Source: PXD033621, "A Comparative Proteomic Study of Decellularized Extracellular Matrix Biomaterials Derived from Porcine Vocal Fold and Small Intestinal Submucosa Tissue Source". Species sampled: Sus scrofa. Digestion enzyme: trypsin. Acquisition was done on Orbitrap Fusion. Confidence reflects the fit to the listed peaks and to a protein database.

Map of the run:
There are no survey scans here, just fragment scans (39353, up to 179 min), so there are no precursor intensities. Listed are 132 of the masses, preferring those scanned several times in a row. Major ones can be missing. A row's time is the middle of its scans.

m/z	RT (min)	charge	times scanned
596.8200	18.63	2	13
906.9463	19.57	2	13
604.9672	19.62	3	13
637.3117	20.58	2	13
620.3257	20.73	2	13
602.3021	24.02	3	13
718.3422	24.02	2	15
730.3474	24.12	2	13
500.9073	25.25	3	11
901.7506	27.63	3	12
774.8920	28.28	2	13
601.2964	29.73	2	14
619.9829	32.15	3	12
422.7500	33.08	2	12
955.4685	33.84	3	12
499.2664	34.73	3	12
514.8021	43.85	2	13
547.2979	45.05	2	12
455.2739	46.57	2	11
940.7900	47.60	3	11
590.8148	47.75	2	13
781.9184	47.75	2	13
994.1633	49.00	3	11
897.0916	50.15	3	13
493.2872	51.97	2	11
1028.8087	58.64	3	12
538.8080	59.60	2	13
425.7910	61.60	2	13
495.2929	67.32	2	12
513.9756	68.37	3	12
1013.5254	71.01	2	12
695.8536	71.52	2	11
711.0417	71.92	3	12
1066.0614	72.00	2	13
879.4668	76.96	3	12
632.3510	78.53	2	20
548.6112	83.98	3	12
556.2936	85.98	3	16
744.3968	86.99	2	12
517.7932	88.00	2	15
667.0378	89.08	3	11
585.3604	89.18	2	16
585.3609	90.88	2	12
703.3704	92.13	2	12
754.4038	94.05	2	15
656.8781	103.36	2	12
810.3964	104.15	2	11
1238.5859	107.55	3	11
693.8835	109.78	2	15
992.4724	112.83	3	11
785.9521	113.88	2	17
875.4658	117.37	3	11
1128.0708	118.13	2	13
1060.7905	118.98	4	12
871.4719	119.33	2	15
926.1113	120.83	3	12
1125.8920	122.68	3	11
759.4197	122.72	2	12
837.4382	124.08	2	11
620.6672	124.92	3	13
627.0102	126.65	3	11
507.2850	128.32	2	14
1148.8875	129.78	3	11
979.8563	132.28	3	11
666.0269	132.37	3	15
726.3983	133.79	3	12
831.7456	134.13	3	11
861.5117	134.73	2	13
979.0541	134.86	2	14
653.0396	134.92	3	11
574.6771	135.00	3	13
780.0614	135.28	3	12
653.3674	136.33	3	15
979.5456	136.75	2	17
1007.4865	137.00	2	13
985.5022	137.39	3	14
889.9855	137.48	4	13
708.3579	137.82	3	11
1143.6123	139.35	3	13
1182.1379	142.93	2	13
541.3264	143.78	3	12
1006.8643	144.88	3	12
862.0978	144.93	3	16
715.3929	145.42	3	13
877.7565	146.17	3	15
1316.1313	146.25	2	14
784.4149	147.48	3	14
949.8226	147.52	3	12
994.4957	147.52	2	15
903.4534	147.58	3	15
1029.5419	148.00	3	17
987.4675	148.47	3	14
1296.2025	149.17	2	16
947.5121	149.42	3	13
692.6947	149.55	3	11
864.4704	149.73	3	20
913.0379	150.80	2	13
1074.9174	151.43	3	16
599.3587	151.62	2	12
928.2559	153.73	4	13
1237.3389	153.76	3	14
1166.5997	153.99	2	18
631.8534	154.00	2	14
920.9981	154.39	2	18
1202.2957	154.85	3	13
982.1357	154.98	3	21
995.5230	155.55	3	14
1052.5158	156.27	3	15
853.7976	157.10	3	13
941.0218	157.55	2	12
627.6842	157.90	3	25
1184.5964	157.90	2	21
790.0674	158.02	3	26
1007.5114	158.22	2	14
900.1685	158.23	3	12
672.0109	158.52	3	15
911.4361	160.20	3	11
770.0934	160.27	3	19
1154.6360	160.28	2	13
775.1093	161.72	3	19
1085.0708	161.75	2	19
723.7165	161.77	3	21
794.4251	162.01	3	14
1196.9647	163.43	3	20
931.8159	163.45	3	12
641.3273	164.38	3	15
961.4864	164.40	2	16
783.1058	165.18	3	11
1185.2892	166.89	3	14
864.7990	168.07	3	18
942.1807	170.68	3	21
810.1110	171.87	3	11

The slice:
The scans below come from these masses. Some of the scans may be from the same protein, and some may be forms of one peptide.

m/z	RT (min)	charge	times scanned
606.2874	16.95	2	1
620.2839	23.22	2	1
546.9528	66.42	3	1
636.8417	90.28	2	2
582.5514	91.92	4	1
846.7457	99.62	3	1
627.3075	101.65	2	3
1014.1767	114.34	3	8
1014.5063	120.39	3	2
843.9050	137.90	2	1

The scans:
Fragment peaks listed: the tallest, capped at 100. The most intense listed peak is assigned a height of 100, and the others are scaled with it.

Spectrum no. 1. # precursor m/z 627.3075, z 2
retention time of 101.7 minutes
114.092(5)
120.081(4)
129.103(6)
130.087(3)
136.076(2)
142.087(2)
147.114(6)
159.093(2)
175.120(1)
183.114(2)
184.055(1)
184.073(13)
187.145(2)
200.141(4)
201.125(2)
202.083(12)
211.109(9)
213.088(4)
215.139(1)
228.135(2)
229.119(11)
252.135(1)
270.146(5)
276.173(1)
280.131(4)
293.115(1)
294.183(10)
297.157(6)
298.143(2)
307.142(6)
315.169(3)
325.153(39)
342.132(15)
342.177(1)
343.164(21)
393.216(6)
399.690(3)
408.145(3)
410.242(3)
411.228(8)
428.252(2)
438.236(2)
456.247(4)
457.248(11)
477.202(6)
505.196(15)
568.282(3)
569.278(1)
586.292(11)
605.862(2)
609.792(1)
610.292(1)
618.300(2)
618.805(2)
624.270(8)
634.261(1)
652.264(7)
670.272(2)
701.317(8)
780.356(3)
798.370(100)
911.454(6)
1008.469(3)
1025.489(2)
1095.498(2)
Assigned peaks: a1 114.092; imm F 120.081; y1-H2O 129.103; y1-NH3 130.087; imm Y 136.076; b1 142.087; y1 147.114; internal SN-H2O 184.073; internal NI-CO 200.141; a2 201.125; internal SN 202.083; b2-H2O 211.109; internal PD 213.088; internal NI 228.135; b2 229.119; y2-H2O 276.173; internal EY 293.115; y2 294.183; a3 315.169; b3-H2O 325.153; internal PDE 342.132; b3 343.164; y6++ 399.690; internal DEY 408.145; a4 428.252; b4-H2O 438.236; b4 456.247; y3 457.248; internal PDEY 505.196; y4-H2O 568.282; y4 586.292; precursor-H2O++ 618.300; precursor-H2O++ 13C 618.805; internal PDEYF 652.264; y5 701.317; y6 798.370; y7 911.454; y8-NH3 1008.469; y9-NH3 1095.498
ID: (fo)-ISNIPDEYFK
Estimated confidence: 85%
Lower-ranked matches: IS(fo)NIPDEYFK (5%)
The site of the modification is ambiguous.

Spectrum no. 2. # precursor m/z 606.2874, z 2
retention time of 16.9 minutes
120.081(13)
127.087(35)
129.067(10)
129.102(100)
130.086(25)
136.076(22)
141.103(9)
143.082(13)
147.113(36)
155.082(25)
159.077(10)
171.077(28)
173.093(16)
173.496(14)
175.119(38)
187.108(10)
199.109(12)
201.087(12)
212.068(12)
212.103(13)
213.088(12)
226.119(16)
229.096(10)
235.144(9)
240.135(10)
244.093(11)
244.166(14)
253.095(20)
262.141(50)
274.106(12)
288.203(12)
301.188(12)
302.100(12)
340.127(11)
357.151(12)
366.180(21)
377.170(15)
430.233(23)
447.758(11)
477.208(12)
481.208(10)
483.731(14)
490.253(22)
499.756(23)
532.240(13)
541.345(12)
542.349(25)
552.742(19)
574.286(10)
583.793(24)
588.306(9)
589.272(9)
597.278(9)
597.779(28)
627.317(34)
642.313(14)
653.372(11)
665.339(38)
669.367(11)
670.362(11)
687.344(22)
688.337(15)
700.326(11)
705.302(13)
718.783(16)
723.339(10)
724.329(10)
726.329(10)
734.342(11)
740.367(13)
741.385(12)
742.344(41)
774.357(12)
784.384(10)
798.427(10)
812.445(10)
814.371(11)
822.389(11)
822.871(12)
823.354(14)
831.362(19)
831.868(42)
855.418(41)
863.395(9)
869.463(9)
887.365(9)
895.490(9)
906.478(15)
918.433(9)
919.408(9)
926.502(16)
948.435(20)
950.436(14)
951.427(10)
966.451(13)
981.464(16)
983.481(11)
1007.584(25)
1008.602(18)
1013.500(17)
Assigned peaks: y1-H2O 129.102; y1-NH3 130.086; y1 147.113; b2-NH3 212.068; b2 229.096; y2 262.141; b3-NH3 340.127; b3 357.151; internal IDH 366.180; y3 377.170; internal DHID 481.208; y8-NH3++ 483.731; y4 490.253; precursor-H2O++ 597.278; precursor-NH3++ 597.779; y5 627.317; b6-NH3 705.302; y6-H2O 724.329; y6 742.344; y7 855.418; b8 950.436; y8-NH3 966.451; y8 983.481
ID: NNQIDHIDDK
Estimated confidence: 99%
Lower-ranked matches: -

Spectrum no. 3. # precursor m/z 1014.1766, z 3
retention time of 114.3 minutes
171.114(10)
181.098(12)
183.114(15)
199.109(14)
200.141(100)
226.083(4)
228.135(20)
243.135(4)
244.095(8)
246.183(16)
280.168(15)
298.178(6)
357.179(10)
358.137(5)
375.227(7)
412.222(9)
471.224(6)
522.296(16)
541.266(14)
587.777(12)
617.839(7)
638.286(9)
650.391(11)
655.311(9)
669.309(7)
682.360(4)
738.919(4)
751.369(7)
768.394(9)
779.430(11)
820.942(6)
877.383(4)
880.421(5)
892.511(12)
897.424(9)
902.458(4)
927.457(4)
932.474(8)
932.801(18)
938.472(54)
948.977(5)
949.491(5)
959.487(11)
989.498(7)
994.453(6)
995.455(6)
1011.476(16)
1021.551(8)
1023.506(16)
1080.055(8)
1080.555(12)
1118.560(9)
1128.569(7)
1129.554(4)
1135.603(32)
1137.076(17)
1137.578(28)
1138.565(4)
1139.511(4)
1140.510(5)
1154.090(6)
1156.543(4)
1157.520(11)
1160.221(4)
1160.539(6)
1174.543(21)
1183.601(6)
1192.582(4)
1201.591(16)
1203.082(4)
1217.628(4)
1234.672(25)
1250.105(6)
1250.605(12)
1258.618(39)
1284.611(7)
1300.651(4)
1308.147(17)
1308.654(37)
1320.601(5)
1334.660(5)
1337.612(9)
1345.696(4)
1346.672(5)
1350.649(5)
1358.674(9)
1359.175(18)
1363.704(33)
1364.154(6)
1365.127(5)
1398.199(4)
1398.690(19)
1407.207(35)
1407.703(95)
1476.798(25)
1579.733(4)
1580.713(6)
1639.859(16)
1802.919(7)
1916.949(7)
Assigned peaks: internal PT-CO 171.114; internal PT-H2O 181.098; internal PT 199.109; a2 200.141; internal NE-H2O 226.083; b2 228.135; internal LE 243.135; internal NE 244.095; y2 246.183; internal PTV-H2O 280.168; internal PTV 298.178; internal ENL 357.179; internal NEN 358.137; y3 375.227; internal PTVN 412.222; internal NENL 471.224; y4 522.296; internal PTVNE 541.266; y10++ 617.839; y5 650.391; internal PTVNEN 655.311; y11++ 682.360; b7-NH3 751.369; b7 768.394; y6 779.430; y7 892.511; y23+++ 938.472; y8 1021.551; y16++ 1023.506; y17++ 1080.055; y17++ 13C 1080.555; y9-NH3 1118.560; y18-NH3++ 1128.569; y9 1135.603; y18++ 1137.076; y18++ 13C 1137.578; y19-H2O++ 1192.582; y19++ 1201.591; y10-NH3 1217.628; y10 1234.672; y20-NH3++ 1250.105; y20-NH3++ 13C 1250.605; y20++ 1258.618; y21++ 1308.147; y21++ 13C 1308.654; y11-H2O 1345.696; y11-NH3 1346.672; y22++ 1358.674; y22++ 13C 1359.175; y11 1363.704; b23++ 1398.199; y23-NH3++ 1398.690; y23++ 1407.207; y23++ 13C 1407.703; y12 1476.798; y13 1639.859; y14 1802.919; y15 1916.949
ID: NIPTVNENLENYYLEVNELEKFEVK
Estimated confidence: 99%
Lower-ranked matches: -

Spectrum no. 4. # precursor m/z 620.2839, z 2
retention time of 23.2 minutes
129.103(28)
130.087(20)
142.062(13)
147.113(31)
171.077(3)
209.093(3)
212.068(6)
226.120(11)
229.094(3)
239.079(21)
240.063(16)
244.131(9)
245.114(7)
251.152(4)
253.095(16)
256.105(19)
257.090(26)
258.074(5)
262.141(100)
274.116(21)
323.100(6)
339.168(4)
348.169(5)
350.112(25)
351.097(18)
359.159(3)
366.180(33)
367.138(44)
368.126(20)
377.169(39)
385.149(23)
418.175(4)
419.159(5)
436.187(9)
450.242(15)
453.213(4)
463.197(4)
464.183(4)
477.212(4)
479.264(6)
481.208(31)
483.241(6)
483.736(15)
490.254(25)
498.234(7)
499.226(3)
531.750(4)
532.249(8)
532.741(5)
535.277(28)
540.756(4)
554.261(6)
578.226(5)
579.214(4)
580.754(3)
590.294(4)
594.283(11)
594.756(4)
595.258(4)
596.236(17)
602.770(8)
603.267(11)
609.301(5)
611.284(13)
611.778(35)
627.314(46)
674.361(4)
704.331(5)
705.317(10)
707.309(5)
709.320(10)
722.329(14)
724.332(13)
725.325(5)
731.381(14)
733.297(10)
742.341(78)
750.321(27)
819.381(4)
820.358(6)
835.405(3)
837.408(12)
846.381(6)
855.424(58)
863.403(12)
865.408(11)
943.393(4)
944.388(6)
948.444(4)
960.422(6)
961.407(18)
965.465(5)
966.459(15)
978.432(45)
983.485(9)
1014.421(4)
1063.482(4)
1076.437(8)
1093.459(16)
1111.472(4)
Assigned peaks: y1-H2O 129.103; y1-NH3 130.087; y1 147.113; a2 229.094; b2-H2O 239.079; b2-NH3 240.063; y2-H2O 244.131; y2-NH3 245.114; internal HI 251.152; internal DH 253.095; b2 257.090; y2 262.141; y3-H2O 359.159; internal IDH 366.180; b3-H2O 367.138; b3-NH3 368.126; y3 377.169; b3 385.149; internal IDHI 479.264; b4-NH3 481.208; y8-H2O++ 483.241; y8-NH3++ 483.736; y4 490.254; b4 498.234; y9-NH3++ 540.756; b5-NH3 596.236; y5-H2O 609.301; precursor-H2O++ 611.284; precursor-NH3++ 611.778; y5 627.314; a6 722.329; y6-H2O 724.332; b6-NH3 733.297; y6 742.341; b6 750.321; a7 835.405; y7-H2O 837.408; b7-NH3 846.381; y7 855.424; b7 863.403; b8-H2O 960.422; b8-NH3 961.407; y8-NH3 966.459; b8 978.432; y8 983.485; b9-NH3 1076.437; b9 1093.459
ID: (fo)-NNQIDHIDDK
Estimated confidence: 45%
Lower-ranked matches: something unlisted (55%)

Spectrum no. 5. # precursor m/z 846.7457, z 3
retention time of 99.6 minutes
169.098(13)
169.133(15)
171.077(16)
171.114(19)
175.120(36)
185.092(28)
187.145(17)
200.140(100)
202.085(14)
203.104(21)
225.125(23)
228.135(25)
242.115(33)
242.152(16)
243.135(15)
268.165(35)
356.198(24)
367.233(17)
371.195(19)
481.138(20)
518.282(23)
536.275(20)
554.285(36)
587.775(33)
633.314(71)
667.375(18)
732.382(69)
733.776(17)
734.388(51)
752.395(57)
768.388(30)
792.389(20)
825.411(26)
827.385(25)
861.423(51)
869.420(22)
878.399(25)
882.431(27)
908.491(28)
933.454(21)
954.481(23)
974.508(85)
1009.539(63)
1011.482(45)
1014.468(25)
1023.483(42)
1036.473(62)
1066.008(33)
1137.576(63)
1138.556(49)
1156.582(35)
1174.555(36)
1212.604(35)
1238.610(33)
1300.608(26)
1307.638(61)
Compared with scan 3, this peptide measures about 502.29 Da lighter. Recurring here: scan 3's b2 and b7. Shifted by that mass: that scan's y9 to 633.314 (y5 here), y10 to 732.382 (y6 here), y11 to 861.423 (y7 here), y12 to 974.508 (y8 here), y13 to 1137.576 (y9 here).
Assigned peaks: a2 200.140; b2 228.135; y4 518.282; y5 633.314; y6 732.382; b7 768.388; y7 861.423; b8 882.431; y8 974.508; y9 1137.576; y20++ 1212.604; b11 1238.610
ID: NIPTVNENLENYYLEVN(deam)ELEK
Estimated confidence: 98%
Lower-ranked matches: -

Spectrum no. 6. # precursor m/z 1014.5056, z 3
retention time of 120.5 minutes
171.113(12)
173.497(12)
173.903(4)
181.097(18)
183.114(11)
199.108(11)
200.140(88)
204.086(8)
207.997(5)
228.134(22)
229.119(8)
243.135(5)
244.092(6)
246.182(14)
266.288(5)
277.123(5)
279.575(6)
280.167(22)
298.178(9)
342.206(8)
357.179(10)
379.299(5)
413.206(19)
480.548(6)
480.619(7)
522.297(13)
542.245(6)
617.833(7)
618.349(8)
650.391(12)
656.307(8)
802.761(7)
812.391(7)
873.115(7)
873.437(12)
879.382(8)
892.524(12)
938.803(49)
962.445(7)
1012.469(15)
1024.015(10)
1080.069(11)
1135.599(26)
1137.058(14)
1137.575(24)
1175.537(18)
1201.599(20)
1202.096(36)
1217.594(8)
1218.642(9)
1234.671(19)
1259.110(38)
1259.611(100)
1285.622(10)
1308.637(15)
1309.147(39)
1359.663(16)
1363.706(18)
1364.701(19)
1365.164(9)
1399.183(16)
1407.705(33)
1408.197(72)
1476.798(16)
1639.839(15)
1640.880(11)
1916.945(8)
Against scan 3, this peptide measures about 0.99 Da heavier. Recurring here: scan 3's y10++, y11, y12, y13, y15, y17++, y18++ and y19++. Moved by the same mass, divided by the ion's charge: that scan's y20++ to 1259.110, y21++ to 1308.637, y23++ to 1407.705, y23+++ to 938.803.
Assigned peaks: a2 200.140; b2 228.134; y2 246.182; internal PTV-H2O 280.167; internal PTV 298.178; internal LEV 342.206; internal ENL 357.179; internal PTVN(deam) 413.206; y4 522.297; internal PTVN(deam)E 542.245; y10++ 617.833; y5 650.391; y7 892.524; y23+++ 938.803; y17++ 1080.069; y9 1135.599; y18++ 1137.058; y19++ 1201.599; y19++ 13C 1202.096; y10 1234.671; y20++ 1259.110; y20++ 13C 1259.611; y21++ 1308.637; y21++ 13C 1309.147; y11 1363.706; y11 13C 1364.701; y23-NH3++ 1399.183; y23++ 1407.705; y23++ 13C 1408.197; y12 1476.798; y13 1639.839; y15 1916.945
ID: NIPTVN(deam)ENLENYYLEVNELEKFEVK
Estimated confidence: 55%
Lower-ranked matches: NIPTVNEN(deam)LENYYLEVNELEKFEVK (25%); NIPTVNENLEN(deam)YYLEVNELEKFEVK (15%)
The site of the modification is ambiguous.

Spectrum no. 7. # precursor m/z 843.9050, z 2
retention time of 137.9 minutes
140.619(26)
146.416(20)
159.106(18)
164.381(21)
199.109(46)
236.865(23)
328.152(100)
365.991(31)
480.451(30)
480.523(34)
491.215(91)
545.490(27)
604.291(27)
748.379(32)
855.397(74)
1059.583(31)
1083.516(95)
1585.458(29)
Assigned peaks: b2 199.109; b3 328.152; b4 491.215; b5 604.291; y7 855.397; y9 1083.516
ID: (fo)-GLEYLDLSFNQMTK
Estimated confidence: 40%
Lower-ranked matches: something unlisted (60%)

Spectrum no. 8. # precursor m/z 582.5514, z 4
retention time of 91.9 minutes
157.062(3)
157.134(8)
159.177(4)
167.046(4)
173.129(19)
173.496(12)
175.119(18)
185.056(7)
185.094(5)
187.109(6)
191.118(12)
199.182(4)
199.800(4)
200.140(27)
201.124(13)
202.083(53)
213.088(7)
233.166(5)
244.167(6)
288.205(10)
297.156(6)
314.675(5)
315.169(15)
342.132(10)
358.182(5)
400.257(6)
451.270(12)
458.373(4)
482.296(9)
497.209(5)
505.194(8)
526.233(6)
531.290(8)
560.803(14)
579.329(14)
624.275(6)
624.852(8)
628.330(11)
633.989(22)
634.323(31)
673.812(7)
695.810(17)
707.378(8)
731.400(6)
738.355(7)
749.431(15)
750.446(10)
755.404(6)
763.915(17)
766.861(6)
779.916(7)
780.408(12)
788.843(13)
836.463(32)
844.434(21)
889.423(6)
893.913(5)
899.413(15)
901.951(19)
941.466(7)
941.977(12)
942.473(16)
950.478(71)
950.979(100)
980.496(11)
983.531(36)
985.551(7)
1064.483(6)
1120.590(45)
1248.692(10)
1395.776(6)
Assigned peaks: a2 173.129; y1 175.119; internal PD-CO 185.094; b2 201.124; internal SN 202.083; internal PD 213.088; y2 288.205; b3-H2O 297.156; b3 315.169; internal PDE 342.132; y3 451.270; internal PDEY 505.194; y9++ 560.803; y4 579.329; y10++ 624.852; y15+++ 633.989; y15+++ 13C 634.323; y6 749.431; y12++ 779.916; y7 836.463; y13++ 844.434; y14++ 901.951; y15-H2O++ 941.466; y15-NH3++ 941.977; y15-NH3++ 13C 942.473; y15++ 950.478; y15++ 13C 950.979; y8 983.531; y9 1120.590; y10 1248.692; y11 1395.776
ID: ISNIPDEYFKHFSGLQYLR
Estimated confidence: 99%
Lower-ranked matches: -

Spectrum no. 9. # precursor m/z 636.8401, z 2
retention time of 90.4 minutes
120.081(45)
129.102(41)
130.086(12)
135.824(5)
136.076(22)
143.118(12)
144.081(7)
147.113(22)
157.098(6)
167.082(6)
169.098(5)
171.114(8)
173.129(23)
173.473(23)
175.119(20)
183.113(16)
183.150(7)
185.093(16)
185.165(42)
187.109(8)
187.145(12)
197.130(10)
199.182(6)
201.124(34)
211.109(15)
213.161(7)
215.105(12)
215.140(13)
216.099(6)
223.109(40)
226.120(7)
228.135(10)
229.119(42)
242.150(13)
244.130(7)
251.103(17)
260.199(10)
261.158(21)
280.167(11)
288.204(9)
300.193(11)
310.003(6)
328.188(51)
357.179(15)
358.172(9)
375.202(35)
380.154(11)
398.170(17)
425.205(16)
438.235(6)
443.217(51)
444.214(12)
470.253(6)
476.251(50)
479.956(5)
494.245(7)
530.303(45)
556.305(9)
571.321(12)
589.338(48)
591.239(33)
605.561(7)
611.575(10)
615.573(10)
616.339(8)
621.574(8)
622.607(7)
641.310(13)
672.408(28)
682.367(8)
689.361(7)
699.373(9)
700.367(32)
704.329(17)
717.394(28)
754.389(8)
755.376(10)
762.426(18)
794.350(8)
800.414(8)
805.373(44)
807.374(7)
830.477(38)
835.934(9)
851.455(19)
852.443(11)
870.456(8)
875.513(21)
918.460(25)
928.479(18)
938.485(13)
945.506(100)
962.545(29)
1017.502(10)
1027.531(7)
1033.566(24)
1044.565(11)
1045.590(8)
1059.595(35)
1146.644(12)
Assigned peaks: y1-H2O 129.102; y1-NH3 130.086; y1 147.113; a2 201.124; b2-H2O 211.109; b2 229.119; y2-NH3 244.130; y2 261.158; a3 300.193; b3 328.188; internal DLQ 357.179; y3-NH3 358.172; y3 375.202; b4-H2O 425.205; b4 443.217; y4 476.251; b5 556.305; y5-H2O 571.321; y5 589.338; y6-H2O 699.373; y6-NH3 700.367; y6 717.394; y7 830.477; y8-NH3 928.479; y8 945.506; y9 1044.565
ID: (fo)-SLVDLQLTNNK
Estimated confidence: 85%
Lower-ranked matches: something unlisted (15%)

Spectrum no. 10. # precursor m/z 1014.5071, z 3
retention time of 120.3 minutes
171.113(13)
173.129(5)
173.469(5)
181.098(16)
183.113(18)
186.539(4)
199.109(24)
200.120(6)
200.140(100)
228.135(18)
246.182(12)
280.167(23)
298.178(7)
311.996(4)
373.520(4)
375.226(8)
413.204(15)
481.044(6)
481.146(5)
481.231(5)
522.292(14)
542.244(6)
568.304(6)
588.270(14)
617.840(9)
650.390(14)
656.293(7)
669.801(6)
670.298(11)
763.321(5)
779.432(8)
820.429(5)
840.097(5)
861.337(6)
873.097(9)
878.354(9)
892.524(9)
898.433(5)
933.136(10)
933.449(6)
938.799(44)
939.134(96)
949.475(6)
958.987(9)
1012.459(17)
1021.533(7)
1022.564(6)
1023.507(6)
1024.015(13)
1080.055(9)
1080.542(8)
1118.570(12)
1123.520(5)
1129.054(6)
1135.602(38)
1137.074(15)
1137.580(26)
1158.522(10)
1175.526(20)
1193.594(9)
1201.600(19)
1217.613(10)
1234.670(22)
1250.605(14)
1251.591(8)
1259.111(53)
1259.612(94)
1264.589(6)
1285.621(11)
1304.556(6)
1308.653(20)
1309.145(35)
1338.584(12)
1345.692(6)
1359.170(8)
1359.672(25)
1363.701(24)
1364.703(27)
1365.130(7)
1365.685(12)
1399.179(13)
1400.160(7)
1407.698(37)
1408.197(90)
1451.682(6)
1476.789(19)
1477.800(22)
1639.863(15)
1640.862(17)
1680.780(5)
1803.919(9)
Against scan 3, this peptide measures about 0.99 Da heavier. The peaks in common include that scan's y10++, y11, y12, y13, y16++, y17++, y18++ and y19++. Moved by the same mass, divided by the ion's charge: that scan's y20++ to 1259.111, y21++ to 1308.653, y22++ to 1359.170, y23++ to 1407.698, y23+++ to 938.799.
Assigned peaks: a2 200.140; b2 228.135; y2 246.182; internal PTV-H2O 280.167; internal PTV 298.178; y3 375.226; internal PTVN(deam) 413.204; y4 522.292; internal PTVN(deam)E 542.244; y9++ 568.304; y10++ 617.840; y5 650.390; internal PTVN(deam)EN 656.293; y6 779.432; y13++ 820.429; y7 892.524; y23+++ 938.799; y23+++ 13C 939.134; y15++ 958.987; y16++ 1023.507; y16++ 13C 1024.015; y17++ 1080.055; y9-NH3 1118.570; y9 1135.602; y18++ 1137.074; y18++ 13C 1137.580; y19++ 1201.600; y10 1234.670; y20-NH3++ 1250.605; y20++ 1259.111; y20++ 13C 1259.612; y21++ 1308.653; y21++ 13C 1309.145; y11-H2O 1345.692; y22++ 1359.170; y22++ 13C 1359.672; y11 1363.701; y11 13C 1364.703; y23-NH3++ 1399.179; y23++ 1407.698; y23++ 13C 1408.197; y12 1476.789; y12 13C 1477.800; y13 1639.863; y13 13C 1640.862
ID: NIPTVN(deam)ENLENYYLEVNELEKFEVK
Estimated confidence: 95%
Lower-ranked matches: -

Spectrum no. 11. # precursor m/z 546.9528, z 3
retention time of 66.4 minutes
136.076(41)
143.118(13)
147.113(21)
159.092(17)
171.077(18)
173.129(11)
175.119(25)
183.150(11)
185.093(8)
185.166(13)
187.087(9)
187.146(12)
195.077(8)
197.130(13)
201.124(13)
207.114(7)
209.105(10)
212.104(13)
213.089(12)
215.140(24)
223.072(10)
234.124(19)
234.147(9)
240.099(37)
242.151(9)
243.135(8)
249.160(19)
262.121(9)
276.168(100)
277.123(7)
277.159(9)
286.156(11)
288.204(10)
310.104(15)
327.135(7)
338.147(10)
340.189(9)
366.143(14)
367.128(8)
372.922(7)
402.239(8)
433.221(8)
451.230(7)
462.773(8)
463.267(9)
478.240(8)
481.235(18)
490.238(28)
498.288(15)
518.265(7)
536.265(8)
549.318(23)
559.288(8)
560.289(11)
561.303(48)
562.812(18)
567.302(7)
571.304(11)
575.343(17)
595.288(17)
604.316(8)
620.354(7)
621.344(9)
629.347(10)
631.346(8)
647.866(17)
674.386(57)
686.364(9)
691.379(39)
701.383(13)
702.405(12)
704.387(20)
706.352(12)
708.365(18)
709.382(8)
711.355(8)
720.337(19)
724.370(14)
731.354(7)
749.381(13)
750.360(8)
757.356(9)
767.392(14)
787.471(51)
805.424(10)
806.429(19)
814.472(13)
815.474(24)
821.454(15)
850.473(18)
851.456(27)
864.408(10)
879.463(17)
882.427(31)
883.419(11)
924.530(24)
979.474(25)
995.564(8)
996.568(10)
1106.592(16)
Assigned peaks: y1 175.119; b2-H2O 240.099; y2 276.168; b3-H2O 327.135; internal EAH 338.147; internal LEAH 451.230; y8++ 462.773; y9++ 498.288; b11-H2O++ 559.288; y5 561.303; y10++ 562.812; y12++ 647.866; y6 674.386; y13++ 691.379; y7 787.471; y8 924.530; y9 995.564; y9 13C 996.568; y10-H2O 1106.592
ID: EQSGLEAHLLGLDTR
Estimated confidence: 99%
Lower-ranked matches: -

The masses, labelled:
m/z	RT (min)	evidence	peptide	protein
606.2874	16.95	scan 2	NNQIDHIDDK	LUM
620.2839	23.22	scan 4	(fo)-NNQIDHIDDK (only a guess)	LUM, if the peptide is right
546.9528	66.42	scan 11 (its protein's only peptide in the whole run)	EQSGLEAHLLGLDTR	LSS (rests on one peptide)
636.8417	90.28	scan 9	(fo)-SLVDLQLTNNK	LUM
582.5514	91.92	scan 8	ISNIPDEYFKHFSGLQYLR	LUM
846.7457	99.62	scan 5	NIPTVNENLENYYLEVN(deam)ELEK	LUM
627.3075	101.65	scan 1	(fo)-ISNIPDEYFK (site uncertain)	LUM
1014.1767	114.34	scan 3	NIPTVNENLENYYLEVNELEKFEVK	LUM
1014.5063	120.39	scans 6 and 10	NIPTVN(deam)ENLENYYLEVNELEKFEVK	LUM
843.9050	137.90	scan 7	(fo)-GLEYLDLSFNQMTK (only a guess)	LUM, if the peptide is right

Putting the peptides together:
- Scans 1, 2, 3, 5, 6, 8, 9 and 10: 6 peptides of Lumican (LUM, A0A8D1H059). These scans cover residues 87-96, 150-160, 229-247 and 280-304 of its 350 residues. Scans 4 and 7 may belong here too.